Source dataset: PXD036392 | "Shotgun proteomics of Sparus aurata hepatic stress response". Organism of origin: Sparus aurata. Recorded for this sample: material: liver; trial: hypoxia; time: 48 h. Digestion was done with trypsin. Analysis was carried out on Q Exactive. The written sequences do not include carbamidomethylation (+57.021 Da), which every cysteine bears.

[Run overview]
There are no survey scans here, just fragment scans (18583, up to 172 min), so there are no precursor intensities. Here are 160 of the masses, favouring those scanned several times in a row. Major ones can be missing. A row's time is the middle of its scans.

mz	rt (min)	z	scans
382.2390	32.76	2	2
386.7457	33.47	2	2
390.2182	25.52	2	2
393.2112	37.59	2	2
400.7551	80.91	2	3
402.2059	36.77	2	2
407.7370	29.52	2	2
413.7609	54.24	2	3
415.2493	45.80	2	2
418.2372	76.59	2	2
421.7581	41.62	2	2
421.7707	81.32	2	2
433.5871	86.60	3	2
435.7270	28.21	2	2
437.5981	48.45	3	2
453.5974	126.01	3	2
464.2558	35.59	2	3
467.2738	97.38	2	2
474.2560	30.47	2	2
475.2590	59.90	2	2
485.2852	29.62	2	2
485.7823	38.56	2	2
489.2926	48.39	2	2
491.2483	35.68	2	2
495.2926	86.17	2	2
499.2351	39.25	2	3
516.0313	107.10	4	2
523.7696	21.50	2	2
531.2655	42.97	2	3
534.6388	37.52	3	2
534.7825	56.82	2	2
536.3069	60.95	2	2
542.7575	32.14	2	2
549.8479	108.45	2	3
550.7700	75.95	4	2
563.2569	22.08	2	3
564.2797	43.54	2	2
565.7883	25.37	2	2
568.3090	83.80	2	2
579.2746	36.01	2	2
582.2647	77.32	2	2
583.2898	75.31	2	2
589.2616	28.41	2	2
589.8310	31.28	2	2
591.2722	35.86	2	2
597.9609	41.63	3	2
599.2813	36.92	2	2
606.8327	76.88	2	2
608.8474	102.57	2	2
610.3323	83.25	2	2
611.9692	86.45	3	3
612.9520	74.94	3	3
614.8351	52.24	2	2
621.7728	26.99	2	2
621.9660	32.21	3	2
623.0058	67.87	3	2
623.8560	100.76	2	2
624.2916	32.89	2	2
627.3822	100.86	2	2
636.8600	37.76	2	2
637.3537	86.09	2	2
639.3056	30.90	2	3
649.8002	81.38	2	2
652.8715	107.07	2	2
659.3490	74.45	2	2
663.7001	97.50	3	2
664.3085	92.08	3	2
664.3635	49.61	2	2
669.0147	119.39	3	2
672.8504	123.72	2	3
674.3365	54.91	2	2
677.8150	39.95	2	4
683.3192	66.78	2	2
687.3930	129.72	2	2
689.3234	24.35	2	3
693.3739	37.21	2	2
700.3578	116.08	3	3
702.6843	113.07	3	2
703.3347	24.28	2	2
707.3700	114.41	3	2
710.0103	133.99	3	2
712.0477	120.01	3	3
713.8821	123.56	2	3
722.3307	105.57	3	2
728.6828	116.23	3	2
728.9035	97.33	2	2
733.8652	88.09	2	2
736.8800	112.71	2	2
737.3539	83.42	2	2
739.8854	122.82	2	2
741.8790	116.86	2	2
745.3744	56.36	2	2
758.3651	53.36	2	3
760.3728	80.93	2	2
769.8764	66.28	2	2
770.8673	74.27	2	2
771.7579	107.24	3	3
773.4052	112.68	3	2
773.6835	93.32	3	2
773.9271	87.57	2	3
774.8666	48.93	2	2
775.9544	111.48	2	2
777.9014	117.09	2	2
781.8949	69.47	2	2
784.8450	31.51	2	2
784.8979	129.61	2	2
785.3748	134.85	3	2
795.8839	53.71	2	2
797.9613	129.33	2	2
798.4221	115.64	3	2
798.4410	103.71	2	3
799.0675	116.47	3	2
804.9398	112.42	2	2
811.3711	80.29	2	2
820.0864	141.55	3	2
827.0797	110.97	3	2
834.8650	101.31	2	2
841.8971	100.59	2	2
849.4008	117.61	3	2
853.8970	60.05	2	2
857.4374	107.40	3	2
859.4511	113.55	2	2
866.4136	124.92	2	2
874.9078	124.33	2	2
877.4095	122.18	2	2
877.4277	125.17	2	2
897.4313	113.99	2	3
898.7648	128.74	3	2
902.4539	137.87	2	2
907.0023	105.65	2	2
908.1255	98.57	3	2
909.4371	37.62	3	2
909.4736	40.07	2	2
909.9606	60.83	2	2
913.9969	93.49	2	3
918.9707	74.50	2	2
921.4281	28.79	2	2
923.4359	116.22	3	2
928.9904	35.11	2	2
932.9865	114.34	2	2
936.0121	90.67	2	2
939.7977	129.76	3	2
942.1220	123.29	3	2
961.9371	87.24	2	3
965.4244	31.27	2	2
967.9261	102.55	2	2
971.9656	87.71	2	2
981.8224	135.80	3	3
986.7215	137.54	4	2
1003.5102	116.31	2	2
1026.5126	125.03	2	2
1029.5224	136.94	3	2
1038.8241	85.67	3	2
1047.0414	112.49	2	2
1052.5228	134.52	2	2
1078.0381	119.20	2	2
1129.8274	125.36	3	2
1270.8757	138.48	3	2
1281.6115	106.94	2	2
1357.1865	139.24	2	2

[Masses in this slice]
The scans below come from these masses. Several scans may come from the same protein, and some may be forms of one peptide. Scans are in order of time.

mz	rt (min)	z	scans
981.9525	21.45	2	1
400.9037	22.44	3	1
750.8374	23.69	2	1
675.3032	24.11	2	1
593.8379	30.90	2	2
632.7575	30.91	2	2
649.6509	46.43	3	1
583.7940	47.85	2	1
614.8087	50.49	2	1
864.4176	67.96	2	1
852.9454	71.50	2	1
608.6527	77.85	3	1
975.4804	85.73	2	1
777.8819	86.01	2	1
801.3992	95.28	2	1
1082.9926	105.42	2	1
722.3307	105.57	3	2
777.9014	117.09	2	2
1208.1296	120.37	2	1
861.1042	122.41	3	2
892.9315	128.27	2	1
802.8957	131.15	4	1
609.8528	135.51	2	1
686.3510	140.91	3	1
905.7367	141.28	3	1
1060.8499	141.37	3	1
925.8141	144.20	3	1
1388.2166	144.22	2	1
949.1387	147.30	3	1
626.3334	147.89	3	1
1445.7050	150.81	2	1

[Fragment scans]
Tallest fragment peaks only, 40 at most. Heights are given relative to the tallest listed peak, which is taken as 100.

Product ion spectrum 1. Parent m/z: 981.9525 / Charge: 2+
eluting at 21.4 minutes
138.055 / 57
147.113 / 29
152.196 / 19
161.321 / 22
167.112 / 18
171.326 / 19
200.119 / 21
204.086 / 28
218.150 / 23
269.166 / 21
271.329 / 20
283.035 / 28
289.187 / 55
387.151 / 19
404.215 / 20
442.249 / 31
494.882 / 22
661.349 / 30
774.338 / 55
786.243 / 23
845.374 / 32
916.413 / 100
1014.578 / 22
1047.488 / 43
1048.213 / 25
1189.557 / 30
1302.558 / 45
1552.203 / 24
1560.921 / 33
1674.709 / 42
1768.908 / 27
Interpreted peaks: {"147.11": "y1", "218.15": "y2", "289.19": "y3", "404.22": "y4", "661.35": "y7", "1047.49": "y11", "1189.56": "y13", "774.34": "b8", "845.37": "b9", "916.41": "b10", "1302.56": "b14", "1674.71": "b18", "387.15": "internal PSSD"}
Top hit: RAEAGSSDAAPSSDGSLDAAK
Match confidence: 90%
Close rivals: nothing close

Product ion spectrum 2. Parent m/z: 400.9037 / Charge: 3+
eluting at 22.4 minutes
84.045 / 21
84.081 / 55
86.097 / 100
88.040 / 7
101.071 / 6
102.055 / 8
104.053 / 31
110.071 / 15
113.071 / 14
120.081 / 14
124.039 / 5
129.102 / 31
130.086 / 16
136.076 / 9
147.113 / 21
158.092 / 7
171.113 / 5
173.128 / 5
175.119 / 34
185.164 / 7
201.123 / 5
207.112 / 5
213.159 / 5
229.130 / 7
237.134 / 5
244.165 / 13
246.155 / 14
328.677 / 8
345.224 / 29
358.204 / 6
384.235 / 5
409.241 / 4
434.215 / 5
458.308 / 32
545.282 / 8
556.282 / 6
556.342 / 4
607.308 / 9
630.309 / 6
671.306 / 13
Interpreted peaks: {"175.12": "y1", "246.16": "y2", "345.22": "y3", "458.31": "y4", "358.20": "y9+++", "129.10": "b2++", "630.31": "b5", "158.09": "y1-NH3", "229.13": "y2-NH3", "171.11": "internal VA", "185.16": "internal LV-CO", "213.16": "internal LV", "84.05": "immonium E-H2O", "84.08": "immonium K-NH3", "86.10": "immonium L/I", "88.04": "immonium D", "102.06": "immonium E"}
Top hit: KKEDEILVAR
Match confidence: 99%
Close rivals: nothing close

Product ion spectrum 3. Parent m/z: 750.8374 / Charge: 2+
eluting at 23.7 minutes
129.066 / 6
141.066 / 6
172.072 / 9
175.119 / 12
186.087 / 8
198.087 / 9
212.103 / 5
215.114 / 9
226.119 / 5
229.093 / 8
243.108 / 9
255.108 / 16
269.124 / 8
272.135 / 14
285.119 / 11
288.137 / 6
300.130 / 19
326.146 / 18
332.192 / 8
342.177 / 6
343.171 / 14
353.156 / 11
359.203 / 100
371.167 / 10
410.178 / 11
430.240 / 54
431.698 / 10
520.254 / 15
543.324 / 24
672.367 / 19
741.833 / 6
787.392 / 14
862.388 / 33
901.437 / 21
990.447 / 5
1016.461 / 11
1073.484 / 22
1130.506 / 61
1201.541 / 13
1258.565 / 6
Interpreted peaks: {"175.12": "y1", "359.20": "y3", "430.24": "y4", "543.32": "y5", "672.37": "y6", "787.39": "y7", "901.44": "y8", "1016.46": "y9", "1073.48": "y10", "1130.51": "y11", "1201.54": "y12", "1258.57": "y13", "129.07": "b2", "186.09": "b3", "243.11": "b4", "300.13": "b5", "371.17": "b6", "342.18": "y3-NH3", "353.16": "b6-H2O", "410.18": "b7-H2O", "215.11": "a4", "272.14": "a5", "343.17": "a6", "741.83": "p-H2O++", "172.07": "internal GGG", "229.09": "internal GGGG"}
Top hit: AGGGGAGGDNDELAPSR
Match confidence: 99%
Close rivals: nothing close

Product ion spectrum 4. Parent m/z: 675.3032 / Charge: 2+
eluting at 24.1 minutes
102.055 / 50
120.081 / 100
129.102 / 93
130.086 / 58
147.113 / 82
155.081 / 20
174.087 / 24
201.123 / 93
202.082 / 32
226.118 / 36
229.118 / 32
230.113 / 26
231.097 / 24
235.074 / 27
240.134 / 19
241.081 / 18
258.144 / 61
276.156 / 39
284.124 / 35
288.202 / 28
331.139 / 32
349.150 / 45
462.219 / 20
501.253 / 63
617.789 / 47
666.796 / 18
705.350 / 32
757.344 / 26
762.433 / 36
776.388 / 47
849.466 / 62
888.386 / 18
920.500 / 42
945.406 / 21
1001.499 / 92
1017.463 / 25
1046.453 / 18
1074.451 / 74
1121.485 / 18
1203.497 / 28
Interpreted peaks: {"147.11": "y1", "276.16": "y2", "462.22": "y4", "1121.49": "y10", "617.79": "y11++", "229.12": "b2", "757.34": "b7", "888.39": "b8", "945.41": "b9", "1074.45": "b10", "1203.50": "b11", "129.10": "y1-H2O", "130.09": "y1-NH3", "258.14": "y2-H2O", "201.12": "a2", "1046.45": "a10", "666.80": "p-NH3++", "102.06": "immonium E"}
Top hit: DLAGRDEMGEEK
Match confidence: 99%
Close rivals: nothing close

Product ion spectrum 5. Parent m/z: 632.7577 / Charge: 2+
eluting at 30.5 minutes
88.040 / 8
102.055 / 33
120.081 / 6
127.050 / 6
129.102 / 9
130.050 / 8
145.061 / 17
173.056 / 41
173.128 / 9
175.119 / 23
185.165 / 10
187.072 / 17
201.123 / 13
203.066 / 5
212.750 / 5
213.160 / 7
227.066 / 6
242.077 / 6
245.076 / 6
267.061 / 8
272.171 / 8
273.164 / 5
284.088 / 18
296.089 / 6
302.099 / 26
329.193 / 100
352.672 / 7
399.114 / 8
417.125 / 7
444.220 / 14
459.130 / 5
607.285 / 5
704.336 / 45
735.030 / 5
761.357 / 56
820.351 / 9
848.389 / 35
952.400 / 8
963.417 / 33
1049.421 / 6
Interpreted peaks: {"175.12": "y1", "272.17": "y2", "329.19": "y3", "444.22": "y4", "607.29": "y5", "704.34": "y6", "352.67": "y6++", "761.36": "y7", "848.39": "y8", "963.42": "y9", "173.06": "b2", "302.10": "b3", "417.13": "b4", "284.09": "b3-H2O", "399.11": "b4-H2O", "88.04": "a1", "145.06": "a2", "187.07": "internal GE", "203.07": "internal DS", "227.07": "internal ED-H2O", "245.08": "internal ED", "102.06": "immonium E"}
Top hit: DGEDSGPYDGPR
Match confidence: 99%
Close rivals: nothing close

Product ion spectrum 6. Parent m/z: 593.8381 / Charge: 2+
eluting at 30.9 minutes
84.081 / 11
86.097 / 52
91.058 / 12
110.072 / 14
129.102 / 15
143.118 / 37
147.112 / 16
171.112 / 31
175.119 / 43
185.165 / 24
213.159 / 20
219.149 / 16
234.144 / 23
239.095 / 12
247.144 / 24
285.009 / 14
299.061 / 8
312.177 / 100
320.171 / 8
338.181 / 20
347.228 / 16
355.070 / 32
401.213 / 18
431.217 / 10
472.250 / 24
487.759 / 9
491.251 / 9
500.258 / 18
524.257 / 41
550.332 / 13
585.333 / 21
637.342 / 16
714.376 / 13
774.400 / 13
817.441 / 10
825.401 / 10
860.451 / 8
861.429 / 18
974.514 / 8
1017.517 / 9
Interpreted peaks: {"175.12": "y1", "312.18": "y2", "524.26": "y4", "637.34": "y5", "774.40": "y6", "861.43": "y7", "431.22": "y7++", "974.51": "y8", "487.76": "y8++", "213.16": "b2", "550.33": "b5", "185.17": "a2", "320.17": "internal ISH-H2O", "338.18": "internal ISH", "86.10": "immonium L/I", "110.07": "immonium H"}
Top hit: VLISHLPDHR
Match confidence: 99%
Close rivals: nothing close

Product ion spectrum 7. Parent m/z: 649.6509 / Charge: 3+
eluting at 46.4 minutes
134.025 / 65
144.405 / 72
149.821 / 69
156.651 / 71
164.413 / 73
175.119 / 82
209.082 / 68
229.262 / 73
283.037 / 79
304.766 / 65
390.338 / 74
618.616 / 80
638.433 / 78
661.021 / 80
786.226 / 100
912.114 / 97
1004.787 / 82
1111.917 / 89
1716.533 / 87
Interpreted peaks: none
Top hit: unknown

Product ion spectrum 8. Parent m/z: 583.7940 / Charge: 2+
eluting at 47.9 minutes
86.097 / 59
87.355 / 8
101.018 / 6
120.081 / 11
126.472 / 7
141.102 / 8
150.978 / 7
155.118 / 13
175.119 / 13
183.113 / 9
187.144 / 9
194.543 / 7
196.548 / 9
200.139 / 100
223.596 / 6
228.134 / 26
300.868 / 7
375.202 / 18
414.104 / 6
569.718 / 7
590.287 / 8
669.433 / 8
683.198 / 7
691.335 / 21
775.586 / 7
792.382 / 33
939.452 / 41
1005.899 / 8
Interpreted peaks: {"175.12": "y1", "590.29": "y5", "691.34": "y6", "792.38": "y7", "939.45": "y8", "228.13": "b2", "375.20": "b3", "200.14": "a2", "86.10": "immonium L/I", "120.08": "immonium F"}
Top hit: NIFTTAQSER
Match confidence: 99%
Close rivals: nothing close

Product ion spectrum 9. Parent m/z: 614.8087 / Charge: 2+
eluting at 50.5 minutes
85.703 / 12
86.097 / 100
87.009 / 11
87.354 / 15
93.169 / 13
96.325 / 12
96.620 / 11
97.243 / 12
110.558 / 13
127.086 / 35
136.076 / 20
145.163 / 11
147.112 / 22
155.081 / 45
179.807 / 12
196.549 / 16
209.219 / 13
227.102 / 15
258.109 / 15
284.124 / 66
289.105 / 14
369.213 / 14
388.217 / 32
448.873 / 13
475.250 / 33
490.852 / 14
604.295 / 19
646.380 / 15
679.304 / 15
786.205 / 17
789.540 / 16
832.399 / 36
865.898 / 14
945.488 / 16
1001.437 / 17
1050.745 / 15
Interpreted peaks: {"147.11": "y1", "388.22": "y4", "475.25": "y5", "604.30": "y6", "832.40": "y8", "945.49": "y9", "155.08": "b2", "284.12": "b3", "127.09": "a2", "227.10": "internal PE", "86.10": "immonium L/I"}
Top hit: GPEIDIESPSGK
Match confidence: 99%
Close rivals: nothing close

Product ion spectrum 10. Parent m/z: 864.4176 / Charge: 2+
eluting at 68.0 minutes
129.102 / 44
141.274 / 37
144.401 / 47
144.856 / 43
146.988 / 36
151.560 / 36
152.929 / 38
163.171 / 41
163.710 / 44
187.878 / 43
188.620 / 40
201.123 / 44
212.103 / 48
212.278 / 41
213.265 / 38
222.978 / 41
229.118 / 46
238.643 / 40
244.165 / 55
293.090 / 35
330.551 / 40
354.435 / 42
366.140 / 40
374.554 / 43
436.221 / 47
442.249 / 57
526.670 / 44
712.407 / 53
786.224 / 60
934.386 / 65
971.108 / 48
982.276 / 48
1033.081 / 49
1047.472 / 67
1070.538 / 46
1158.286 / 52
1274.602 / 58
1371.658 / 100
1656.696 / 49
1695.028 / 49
Interpreted peaks: {"244.17": "y2", "934.39": "y8", "1047.47": "y9", "1274.60": "y11", "1371.66": "y12", "229.12": "b2", "129.10": "y1-H2O", "436.22": "b4-H2O", "201.12": "a2"}
Top hit: LDQPNLLNTEGCEPK
Match confidence: 90%
Close rivals: nothing close

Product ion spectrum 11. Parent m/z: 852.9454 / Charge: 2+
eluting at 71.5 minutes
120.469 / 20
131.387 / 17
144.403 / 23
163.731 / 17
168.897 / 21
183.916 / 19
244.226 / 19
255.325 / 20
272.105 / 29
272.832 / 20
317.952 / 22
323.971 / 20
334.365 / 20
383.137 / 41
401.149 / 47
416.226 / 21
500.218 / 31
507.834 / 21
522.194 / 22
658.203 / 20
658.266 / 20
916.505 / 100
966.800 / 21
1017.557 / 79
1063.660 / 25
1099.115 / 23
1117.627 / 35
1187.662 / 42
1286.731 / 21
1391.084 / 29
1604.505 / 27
Interpreted peaks: {"916.51": "y9", "1017.56": "y10", "1187.66": "y12", "1286.73": "y13", "401.15": "b4-H2O", "500.22": "b5-H2O"}
Top hit: EMGTVAVTPTGQSLSVK
Match confidence: 90%
Close rivals: nothing close

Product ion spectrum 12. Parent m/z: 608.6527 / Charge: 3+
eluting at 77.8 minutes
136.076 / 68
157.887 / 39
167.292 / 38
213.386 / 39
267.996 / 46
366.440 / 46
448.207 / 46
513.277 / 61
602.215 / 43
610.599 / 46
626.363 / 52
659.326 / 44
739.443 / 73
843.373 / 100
Interpreted peaks: {"843.37": "y6", "513.28": "b4", "626.36": "b5", "739.44": "b6", "136.08": "immonium Y"}
Top hit: LRNELLLENYNNYR
Match confidence: 90%
Close rivals: nothing close

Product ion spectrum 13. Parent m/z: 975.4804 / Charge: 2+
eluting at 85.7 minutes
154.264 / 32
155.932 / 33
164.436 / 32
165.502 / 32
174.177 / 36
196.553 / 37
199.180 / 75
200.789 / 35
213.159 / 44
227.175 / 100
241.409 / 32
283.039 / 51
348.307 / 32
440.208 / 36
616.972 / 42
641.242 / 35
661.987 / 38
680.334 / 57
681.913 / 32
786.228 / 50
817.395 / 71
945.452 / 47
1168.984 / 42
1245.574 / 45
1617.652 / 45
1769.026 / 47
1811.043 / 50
Interpreted peaks: {"680.33": "y8", "817.40": "y9", "945.45": "y11", "1245.57": "y14", "227.18": "b2", "199.18": "a2"}
Top hit: IIVDTYGGWGAHGGGAFSGK
Match confidence: 90%
Close rivals: nothing close

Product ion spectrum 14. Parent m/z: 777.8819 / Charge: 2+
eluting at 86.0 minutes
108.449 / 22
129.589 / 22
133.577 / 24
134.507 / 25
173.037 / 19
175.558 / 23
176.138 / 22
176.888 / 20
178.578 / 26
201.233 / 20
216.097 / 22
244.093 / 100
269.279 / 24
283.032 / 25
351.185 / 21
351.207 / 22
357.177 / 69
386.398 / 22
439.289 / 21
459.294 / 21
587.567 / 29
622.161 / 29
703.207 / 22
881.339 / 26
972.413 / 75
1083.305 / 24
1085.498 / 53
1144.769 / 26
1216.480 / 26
Interpreted peaks: {"972.41": "y7", "1085.50": "y8", "244.09": "b2", "357.18": "b3", "216.10": "a2"}
Top hit: NELLLENYNNYR
Match confidence: 90%
Close rivals: nothing close

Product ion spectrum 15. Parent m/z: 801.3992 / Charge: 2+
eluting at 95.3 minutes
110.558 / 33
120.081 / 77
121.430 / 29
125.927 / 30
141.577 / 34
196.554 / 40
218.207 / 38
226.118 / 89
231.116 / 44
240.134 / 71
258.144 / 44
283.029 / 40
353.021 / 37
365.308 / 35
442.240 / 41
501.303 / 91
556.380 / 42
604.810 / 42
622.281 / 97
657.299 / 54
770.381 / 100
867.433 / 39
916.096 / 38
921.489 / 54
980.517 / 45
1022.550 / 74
Interpreted peaks: {"622.28": "y6", "657.30": "b5", "770.38": "b6", "867.43": "b7", "980.52": "b8", "120.08": "immonium F"}
Top hit: YLHENIPIPQGSFS
Match confidence: 90%
Close rivals: nothing close

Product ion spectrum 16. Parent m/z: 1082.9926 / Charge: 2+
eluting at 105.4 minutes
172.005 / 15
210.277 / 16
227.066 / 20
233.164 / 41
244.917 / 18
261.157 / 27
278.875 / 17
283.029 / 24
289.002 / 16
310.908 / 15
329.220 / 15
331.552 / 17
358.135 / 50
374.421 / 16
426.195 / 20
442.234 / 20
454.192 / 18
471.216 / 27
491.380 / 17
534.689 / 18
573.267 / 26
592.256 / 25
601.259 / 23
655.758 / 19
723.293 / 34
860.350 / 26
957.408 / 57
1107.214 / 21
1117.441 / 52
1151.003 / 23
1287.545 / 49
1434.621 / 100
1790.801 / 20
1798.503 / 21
Interpreted peaks: {"592.26": "y5", "723.29": "y6", "860.35": "y7", "957.41": "y8", "1117.44": "y9", "1287.55": "y11", "1434.62": "y12", "261.16": "b2", "601.26": "b5-NH3", "233.16": "a2", "358.14": "internal QDN", "471.22": "internal IQDN"}
Top hit: FIQDNIFGICPHMTDDNK
Match confidence: 90%
Close rivals: nothing close

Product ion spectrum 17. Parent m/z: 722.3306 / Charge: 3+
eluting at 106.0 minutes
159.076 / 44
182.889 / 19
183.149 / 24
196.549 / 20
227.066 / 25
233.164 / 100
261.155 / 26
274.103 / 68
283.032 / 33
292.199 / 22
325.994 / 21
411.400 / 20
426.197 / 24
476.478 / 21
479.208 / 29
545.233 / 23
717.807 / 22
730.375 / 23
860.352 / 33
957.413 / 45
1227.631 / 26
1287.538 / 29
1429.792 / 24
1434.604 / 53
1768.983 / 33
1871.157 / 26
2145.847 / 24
Same neutral mass as scan 16, in a different charge state. The peaks in common include scan 16's b2, y7, y8, y11 and y12.
Interpreted peaks: {"860.35": "y7", "957.41": "y8", "479.21": "y8++", "1287.54": "y11", "1434.60": "y12", "717.81": "y12++", "261.16": "b2", "233.16": "a2"}
Top hit: FIQDNIFGICPHMTDDNK
Match confidence: 90%
Close rivals: nothing close

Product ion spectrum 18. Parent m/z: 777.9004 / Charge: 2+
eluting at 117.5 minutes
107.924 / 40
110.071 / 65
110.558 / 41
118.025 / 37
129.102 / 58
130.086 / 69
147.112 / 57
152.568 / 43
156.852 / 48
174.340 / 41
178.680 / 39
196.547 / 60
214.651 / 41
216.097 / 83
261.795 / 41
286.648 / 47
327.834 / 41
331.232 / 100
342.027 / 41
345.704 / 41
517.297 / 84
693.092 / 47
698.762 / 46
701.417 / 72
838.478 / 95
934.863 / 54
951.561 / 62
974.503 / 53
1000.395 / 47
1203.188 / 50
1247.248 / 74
Interpreted peaks: {"147.11": "y1", "331.23": "y3", "517.30": "y5", "701.42": "y7", "838.48": "y8", "951.56": "y9", "216.10": "b2", "129.10": "y1-H2O", "130.09": "y1-NH3", "110.07": "immonium H"}
Top hit: TNADMALHALADALK
Match confidence: 99%
Close rivals: nothing close

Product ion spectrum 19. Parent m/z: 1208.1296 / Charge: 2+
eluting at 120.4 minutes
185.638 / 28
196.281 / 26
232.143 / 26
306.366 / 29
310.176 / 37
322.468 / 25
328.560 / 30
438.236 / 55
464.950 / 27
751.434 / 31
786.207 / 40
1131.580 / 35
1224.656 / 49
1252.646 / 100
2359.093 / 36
Interpreted peaks: {"310.18": "y2", "438.24": "y3", "751.43": "y6", "1252.65": "b12", "1224.66": "a12"}
Top hit: VVGGEVARPNSWPWQISLQYK isolated at M+1
Match confidence: 30%
Close rivals: VVGGEVARPNSWPWQ(+0.98)ISLQYK (30%)

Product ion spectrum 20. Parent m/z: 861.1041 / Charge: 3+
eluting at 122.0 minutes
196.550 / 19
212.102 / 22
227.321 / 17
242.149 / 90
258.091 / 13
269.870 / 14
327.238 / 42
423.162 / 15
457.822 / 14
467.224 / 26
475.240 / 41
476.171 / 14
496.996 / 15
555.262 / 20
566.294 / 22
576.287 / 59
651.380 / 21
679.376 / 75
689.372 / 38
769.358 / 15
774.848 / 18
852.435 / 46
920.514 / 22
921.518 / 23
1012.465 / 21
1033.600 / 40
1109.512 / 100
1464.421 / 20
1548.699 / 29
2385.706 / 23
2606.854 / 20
Interpreted peaks: {"475.24": "y4", "576.29": "y5", "689.37": "y6", "852.44": "y7", "1012.47": "y8", "1109.51": "y9", "555.26": "y9++", "1548.70": "y13", "774.85": "y13++", "242.15": "b3", "920.51": "b10", "1033.60": "b11", "212.10": "internal PN", "258.09": "internal PC", "467.22": "internal PPSGQ", "566.29": "internal PPSGQV", "921.52": "b10 isotope"}
Top hit: LGALPPSGQVLPNNNPCYITGWGR
Match confidence: 90%
Close rivals: nothing close

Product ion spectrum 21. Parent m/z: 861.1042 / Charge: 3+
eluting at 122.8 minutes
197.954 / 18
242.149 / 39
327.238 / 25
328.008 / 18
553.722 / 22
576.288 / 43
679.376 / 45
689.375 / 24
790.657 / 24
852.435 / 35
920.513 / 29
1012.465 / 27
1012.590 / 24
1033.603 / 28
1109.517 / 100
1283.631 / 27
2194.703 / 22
The same precursor as scan 20. The peaks in common include that scan's b3, b10, b11, y5, y6, y7, y8 and y9.
Interpreted peaks: {"576.29": "y5", "689.38": "y6", "852.44": "y7", "1012.47": "y8", "1109.52": "y9", "242.15": "b3", "920.51": "b10", "1033.60": "b11"}
Top hit: LGALPPSGQVLPNNNPCYITGWGR
Match confidence: 90%
Close rivals: nothing close

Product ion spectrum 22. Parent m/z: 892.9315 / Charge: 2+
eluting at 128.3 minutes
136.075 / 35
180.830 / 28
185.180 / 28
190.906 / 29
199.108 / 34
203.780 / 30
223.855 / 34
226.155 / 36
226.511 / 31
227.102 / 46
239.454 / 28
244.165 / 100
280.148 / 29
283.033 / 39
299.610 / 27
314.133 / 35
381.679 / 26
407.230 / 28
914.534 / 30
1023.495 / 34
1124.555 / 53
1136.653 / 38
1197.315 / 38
Interpreted peaks: {"244.17": "y2", "407.23": "y3", "1023.50": "y8", "1124.56": "y9", "226.16": "y2-H2O", "314.13": "internal PES", "136.08": "immonium Y"}
Top hit: LPESYATWMGEIYPK
Match confidence: 90%
Close rivals: nothing close

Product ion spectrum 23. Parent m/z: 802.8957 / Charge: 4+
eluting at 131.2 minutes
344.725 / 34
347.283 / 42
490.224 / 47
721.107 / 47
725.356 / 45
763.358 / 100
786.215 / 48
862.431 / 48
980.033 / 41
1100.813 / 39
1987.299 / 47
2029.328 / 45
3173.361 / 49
Interpreted peaks: {"490.22": "y4", "763.36": "y7", "862.43": "y8"}
Top hit: IFTLPEQCLVYPAHDYLGQTVSSVGEER
Match confidence: 60%
Close rivals: nothing close

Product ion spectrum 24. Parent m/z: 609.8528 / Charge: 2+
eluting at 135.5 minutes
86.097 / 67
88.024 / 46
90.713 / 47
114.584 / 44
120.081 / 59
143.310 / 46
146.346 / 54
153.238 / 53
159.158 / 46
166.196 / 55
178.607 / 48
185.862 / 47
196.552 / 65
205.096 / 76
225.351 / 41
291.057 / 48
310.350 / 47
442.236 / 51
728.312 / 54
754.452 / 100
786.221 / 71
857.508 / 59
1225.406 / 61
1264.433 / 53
Interpreted peaks: {"754.45": "y7", "205.10": "b2", "86.10": "immonium L/I", "120.08": "immonium F"}
Top hit: GFLFGPLLAQR
Match confidence: 60%
Close rivals: nothing close

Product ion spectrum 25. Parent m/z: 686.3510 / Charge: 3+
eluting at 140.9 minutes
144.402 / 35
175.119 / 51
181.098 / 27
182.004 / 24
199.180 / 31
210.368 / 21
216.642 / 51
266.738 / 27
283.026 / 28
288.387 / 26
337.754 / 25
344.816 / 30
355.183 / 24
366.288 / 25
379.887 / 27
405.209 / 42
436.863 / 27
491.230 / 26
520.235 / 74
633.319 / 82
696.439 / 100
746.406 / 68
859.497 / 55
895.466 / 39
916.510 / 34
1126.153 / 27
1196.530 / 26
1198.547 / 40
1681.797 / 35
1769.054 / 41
Interpreted peaks: {"175.12": "y1", "405.21": "y3", "520.24": "y4", "633.32": "y5", "746.41": "y6", "859.50": "y7", "916.51": "y8", "895.47": "b8", "1198.55": "b11"}
Top hit: PVSHVLFDMDGLLLDTER
Match confidence: 90%
Close rivals: nothing close

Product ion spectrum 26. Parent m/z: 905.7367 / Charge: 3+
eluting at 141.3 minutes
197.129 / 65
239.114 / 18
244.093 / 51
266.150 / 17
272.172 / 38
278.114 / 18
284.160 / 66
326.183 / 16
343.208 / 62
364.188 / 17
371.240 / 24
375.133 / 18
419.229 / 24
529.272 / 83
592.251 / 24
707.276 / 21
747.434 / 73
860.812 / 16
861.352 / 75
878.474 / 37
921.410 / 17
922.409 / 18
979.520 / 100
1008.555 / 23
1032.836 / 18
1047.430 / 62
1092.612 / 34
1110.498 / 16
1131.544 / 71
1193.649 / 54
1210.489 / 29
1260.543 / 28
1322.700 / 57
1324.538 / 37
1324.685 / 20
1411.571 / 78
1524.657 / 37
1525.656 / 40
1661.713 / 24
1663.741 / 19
Interpreted peaks: {"343.21": "y3", "529.27": "y5", "861.35": "y8", "1047.43": "y9", "1210.49": "y10", "1324.54": "y11", "1411.57": "y12", "1524.66": "y13", "1661.71": "y14", "197.13": "b2", "284.16": "b3", "326.18": "y3-NH3", "266.15": "b3-H2O", "239.11": "internal TH", "278.11": "internal NY", "364.19": "internal SYL", "1525.66": "y13 isotope"}
Top hit: PVSYLFDMTHLSNYWGCDGEPAR
Match confidence: 99%
Close rivals: nothing close

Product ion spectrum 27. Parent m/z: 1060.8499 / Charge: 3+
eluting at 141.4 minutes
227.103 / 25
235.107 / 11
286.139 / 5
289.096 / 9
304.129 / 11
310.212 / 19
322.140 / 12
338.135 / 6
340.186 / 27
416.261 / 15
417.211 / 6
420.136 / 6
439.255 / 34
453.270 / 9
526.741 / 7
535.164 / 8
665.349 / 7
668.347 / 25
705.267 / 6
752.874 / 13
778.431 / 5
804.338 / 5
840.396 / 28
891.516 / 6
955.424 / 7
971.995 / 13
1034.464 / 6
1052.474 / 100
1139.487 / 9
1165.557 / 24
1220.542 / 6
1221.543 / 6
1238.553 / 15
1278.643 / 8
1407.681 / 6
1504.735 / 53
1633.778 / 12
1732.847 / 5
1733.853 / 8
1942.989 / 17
Interpreted peaks: {"416.26": "y3", "668.35": "y5", "840.40": "y7", "955.42": "y8", "1052.47": "y9", "526.74": "y9++", "1165.56": "y10", "1278.64": "y11", "1407.68": "y12", "1504.74": "y13", "752.87": "y13++", "1633.78": "y14", "1732.85": "y15", "1942.99": "y17", "972.00": "y17++", "235.11": "b2", "322.14": "b3", "1139.49": "b10", "1238.55": "b11", "1034.46": "y9-H2O", "304.13": "b3-H2O", "417.21": "b4-H2O", "1220.54": "b11-H2O", "227.10": "internal EP", "286.14": "internal N(+0.98)GL", "289.10": "internal CQ", "310.21": "internal LVP", "340.19": "internal PEI", "420.14": "internal CQM", "439.26": "internal PIVE", "453.27": "internal PEIL", "535.16": "internal CQMN(+0.98)", "665.35": "internal PIVEPE", "1221.54": "b11-H2O isotope", "1733.85": "y15 isotope"}
Top hit: YASICQMN(+0.98)GLVPIVEPEILPDGDHDLQR
Match confidence: 98%
Close rivals: nothing close

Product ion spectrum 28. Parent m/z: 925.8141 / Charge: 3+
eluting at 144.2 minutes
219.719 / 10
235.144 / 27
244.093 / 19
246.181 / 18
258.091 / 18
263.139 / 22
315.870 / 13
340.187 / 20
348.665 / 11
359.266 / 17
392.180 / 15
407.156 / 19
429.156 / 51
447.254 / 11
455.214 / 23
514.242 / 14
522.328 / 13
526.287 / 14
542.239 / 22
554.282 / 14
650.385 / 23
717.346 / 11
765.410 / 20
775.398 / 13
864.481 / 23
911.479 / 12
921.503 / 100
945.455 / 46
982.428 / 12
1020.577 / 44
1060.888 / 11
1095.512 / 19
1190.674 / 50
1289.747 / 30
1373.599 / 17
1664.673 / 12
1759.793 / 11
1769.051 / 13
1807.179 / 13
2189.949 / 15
Interpreted peaks: {"246.18": "y2", "359.27": "y3", "522.33": "y4", "650.39": "y5", "765.41": "y6", "864.48": "y7", "921.50": "y8", "1020.58": "y9", "1190.67": "y11", "1289.75": "y12", "263.14": "b2", "392.18": "b3", "945.46": "b8", "1373.60": "b12", "235.14": "a2", "244.09": "internal DQ", "258.09": "internal PC", "340.19": "internal EPI", "407.16": "internal DQY", "429.16": "internal PCGN", "455.21": "internal PIED", "542.24": "internal PCGNI", "554.28": "internal PIEDV"}
Top hit: YVEPIEDVPCGNIVGLVGVDQYLVK
Match confidence: 99%
Close rivals: nothing close

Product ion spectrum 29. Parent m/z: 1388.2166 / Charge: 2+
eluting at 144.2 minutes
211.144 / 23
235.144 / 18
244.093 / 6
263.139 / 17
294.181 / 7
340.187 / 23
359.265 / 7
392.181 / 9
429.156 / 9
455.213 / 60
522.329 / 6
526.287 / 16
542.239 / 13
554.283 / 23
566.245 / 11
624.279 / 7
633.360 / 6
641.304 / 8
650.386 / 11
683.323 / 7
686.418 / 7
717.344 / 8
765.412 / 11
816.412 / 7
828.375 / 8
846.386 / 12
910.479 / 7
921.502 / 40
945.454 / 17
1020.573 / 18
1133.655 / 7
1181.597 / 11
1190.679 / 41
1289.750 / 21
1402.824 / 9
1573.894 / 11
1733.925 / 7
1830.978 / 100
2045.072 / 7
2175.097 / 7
Same neutral mass as scan 28, at another charge and at about the same time. The peaks in common include scan 28's y3, y4, y5, y6, y8, y9, y11 and y12.
Interpreted peaks: {"359.27": "y3", "522.33": "y4", "650.39": "y5", "765.41": "y6", "921.50": "y8", "1020.57": "y9", "1133.66": "y10", "1190.68": "y11", "1289.75": "y12", "1402.82": "y13", "1573.89": "y15", "1733.93": "y16", "1830.98": "y17", "2045.07": "y19", "263.14": "b2", "392.18": "b3", "846.39": "b7", "945.45": "b8", "633.36": "y5-NH3", "828.38": "b7-H2O", "235.14": "a2", "211.14": "internal PI", "244.09": "internal DQ", "340.19": "internal EPI", "429.16": "internal PCGN", "455.21": "internal PIED", "542.24": "internal PCGNI", "554.28": "internal PIEDV", "641.30": "internal PCGNIV"}
Top hit: YVEPIEDVPCGNIVGLVGVDQYLVK
Match confidence: 99%
Close rivals: nothing close

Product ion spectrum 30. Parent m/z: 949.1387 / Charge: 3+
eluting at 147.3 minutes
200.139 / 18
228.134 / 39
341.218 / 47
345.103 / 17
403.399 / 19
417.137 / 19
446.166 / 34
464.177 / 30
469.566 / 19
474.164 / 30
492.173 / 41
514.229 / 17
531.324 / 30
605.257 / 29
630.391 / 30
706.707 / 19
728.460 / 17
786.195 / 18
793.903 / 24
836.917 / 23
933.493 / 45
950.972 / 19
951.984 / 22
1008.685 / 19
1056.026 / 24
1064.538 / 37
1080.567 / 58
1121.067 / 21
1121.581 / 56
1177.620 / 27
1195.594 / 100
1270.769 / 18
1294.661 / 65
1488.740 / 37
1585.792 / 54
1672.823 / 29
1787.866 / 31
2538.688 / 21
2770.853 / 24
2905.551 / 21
Interpreted peaks: {"531.32": "y5", "630.39": "y6", "933.49": "y9", "1080.57": "y10", "1195.59": "y11", "1294.66": "y12", "1488.74": "y14", "1585.79": "y15", "1672.82": "y16", "836.92": "y16++", "1787.87": "y17", "950.97": "y18++", "1064.54": "y20++", "1121.07": "y21++", "1177.62": "y22++", "345.10": "b4", "492.17": "b5", "605.26": "b6", "1056.03": "y20-NH3++", "474.16": "b5-H2O", "464.18": "a5", "200.14": "internal IN-CO", "228.13": "internal IN", "341.22": "internal LIN"}
Top hit: (+27.99)-DGSGFLINLIDSPGHVDFSSEVTAALR
Match confidence: 50%
Close rivals: nothing close

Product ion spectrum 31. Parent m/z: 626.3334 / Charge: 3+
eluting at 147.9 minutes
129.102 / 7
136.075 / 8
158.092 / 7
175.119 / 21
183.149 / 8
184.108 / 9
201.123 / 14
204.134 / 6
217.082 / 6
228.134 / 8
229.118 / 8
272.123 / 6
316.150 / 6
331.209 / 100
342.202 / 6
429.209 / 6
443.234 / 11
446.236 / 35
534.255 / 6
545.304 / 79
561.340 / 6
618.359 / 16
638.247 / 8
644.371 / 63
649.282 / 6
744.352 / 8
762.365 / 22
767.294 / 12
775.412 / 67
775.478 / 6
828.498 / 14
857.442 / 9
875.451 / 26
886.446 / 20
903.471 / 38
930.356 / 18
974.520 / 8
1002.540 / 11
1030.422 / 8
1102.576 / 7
Interpreted peaks: {"175.12": "y1", "331.21": "y3", "446.24": "y4", "545.30": "y5", "644.37": "y6", "775.41": "y7", "903.47": "y8", "1002.54": "y9", "534.26": "b5", "762.37": "b7", "875.45": "b8", "974.52": "b9", "1102.58": "b10", "158.09": "y1-NH3", "429.21": "y4-NH3", "886.45": "y8-NH3", "443.23": "y8-H2O++", "744.35": "b7-H2O", "857.44": "b8-H2O", "201.12": "internal EV-CO", "217.08": "internal SE", "228.13": "internal VQ", "229.12": "internal EV", "272.12": "internal VDG", "316.15": "internal SEV", "342.20": "internal VEL"}
Top hit: LGFSEVELVQMVVDGVR
Match confidence: 99%
Close rivals: nothing close

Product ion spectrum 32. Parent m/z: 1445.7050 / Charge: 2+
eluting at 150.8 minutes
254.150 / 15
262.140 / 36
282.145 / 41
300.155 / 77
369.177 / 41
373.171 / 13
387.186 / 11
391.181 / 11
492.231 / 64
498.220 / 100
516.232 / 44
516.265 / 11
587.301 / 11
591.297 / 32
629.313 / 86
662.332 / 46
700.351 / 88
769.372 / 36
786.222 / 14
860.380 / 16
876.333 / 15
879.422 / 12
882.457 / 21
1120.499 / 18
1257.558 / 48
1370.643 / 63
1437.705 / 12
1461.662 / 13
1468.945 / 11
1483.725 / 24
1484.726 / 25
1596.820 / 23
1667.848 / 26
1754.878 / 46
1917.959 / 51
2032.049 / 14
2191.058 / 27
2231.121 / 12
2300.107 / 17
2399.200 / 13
Interpreted peaks: {"262.14": "y2", "391.18": "y3", "492.23": "y4", "591.30": "y5", "662.33": "y6", "1120.50": "y10", "1257.56": "y11", "1370.64": "y12", "1483.73": "y13", "1596.82": "y14", "1667.85": "y15", "1754.88": "y16", "2191.06": "y19", "300.16": "b3", "387.19": "b4", "516.23": "b5", "629.31": "b6", "700.35": "b7", "860.38": "b8", "2300.11": "b21", "373.17": "y3-H2O", "282.15": "b3-H2O", "369.18": "b4-H2O", "498.22": "b5-H2O", "1484.73": "y13 isotope"}
Top hit: (+42.01)-ASVSELACIYSALILHDDEVAVTEDK
Match confidence: 99%
Close rivals: nothing close

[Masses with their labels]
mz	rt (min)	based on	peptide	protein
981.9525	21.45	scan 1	RAEAGSSDAAPSSDGSLDAAK	USO1
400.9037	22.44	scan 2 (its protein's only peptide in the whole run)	KKEDEILVAR	CBX5 (rests on one peptide)
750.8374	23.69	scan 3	AGGGGAGGDNDELAPSR	YARS1
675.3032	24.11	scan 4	DLAGRDEMGEEK	MYH9
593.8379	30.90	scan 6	VLISHLPDHR	phosphoenolpyruvate carboxykinase (GTP) (A0A671VLK4)
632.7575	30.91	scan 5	DGEDSGPYDGPR	PDIA3
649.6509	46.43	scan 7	unknown	-
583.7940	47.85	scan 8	NIFTTAQSER	Sulfotransferase (A0A671Z0J8)
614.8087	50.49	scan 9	GPEIDIESPSGK	AHNAK
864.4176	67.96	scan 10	LDQPNLLNTEGCEPK	tspan36
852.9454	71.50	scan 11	EMGTVAVTPTGQSLSVK	ptgfrnb
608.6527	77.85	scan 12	LRNELLLENYNNYR	MYH9
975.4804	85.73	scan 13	IIVDTYGGWGAHGGGAFSGK	MAT1A
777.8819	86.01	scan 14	NELLLENYNNYR	MYH9
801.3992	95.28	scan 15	YLHENIPIPQGSFS	ALDH18A1
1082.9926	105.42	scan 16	FIQDNIFGICPHMTDDNK	PDIA3
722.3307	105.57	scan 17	FIQDNIFGICPHMTDDNK	PDIA3
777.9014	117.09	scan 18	TNADMALHALADALK	AGXT
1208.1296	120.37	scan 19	VVGGEVARPNSWPWQISLQYK isolated at M+1 (only a guess)	CELA1, if the peptide is right
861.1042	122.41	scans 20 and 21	LGALPPSGQVLPNNNPCYITGWGR	CELA1
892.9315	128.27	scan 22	LPESYATWMGEIYPK	PEPD
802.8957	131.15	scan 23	IFTLPEQCLVYPAHDYLGQTVSSVGEER (uncertain)	ETHE1, if the peptide is right
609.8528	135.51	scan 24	GFLFGPLLAQR (uncertain)	APRT, if the peptide is right
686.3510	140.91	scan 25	PVSHVLFDMDGLLLDTER	PUDP
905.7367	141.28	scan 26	PVSYLFDMTHLSNYWGCDGEPAR	AGXT
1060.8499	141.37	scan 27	YASICQMN(+0.98)GLVPIVEPEILPDGDHDLQR	aldob
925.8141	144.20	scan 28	YVEPIEDVPCGNIVGLVGVDQYLVK	EEF2
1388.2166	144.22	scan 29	YVEPIEDVPCGNIVGLVGVDQYLVK	EEF2
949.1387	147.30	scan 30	(+27.99)-DGSGFLINLIDSPGHVDFSSEVTAALR (uncertain)	a variant or close relative of EEF2, if the peptide is right
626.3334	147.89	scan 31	LGFSEVELVQMVVDGVR	CKB
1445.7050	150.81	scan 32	(+42.01)-ASVSELACIYSALILHDDEVAVTEDK	RPLP1

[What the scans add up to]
- Scans 4, 12 and 14: 3 peptides of Myosin-9 (MYH9, A0A671YF98). These scans cover residues 289-302 and 1576-1587 of its 1961 residues.
- Scans 5, 16 and 17: 2 peptides of Protein disulfide-isomerase (PDIA3, A0A671XUZ4). These scans cover residues 101-112 and 228-245 of its 504 residues.
- Scans 18 and 26: 2 peptides of Alanine--glyoxylate aminotransferase (AGXT, A0A671UVS9). These scans cover residues 333-355 and 468-482 of its 489 residues.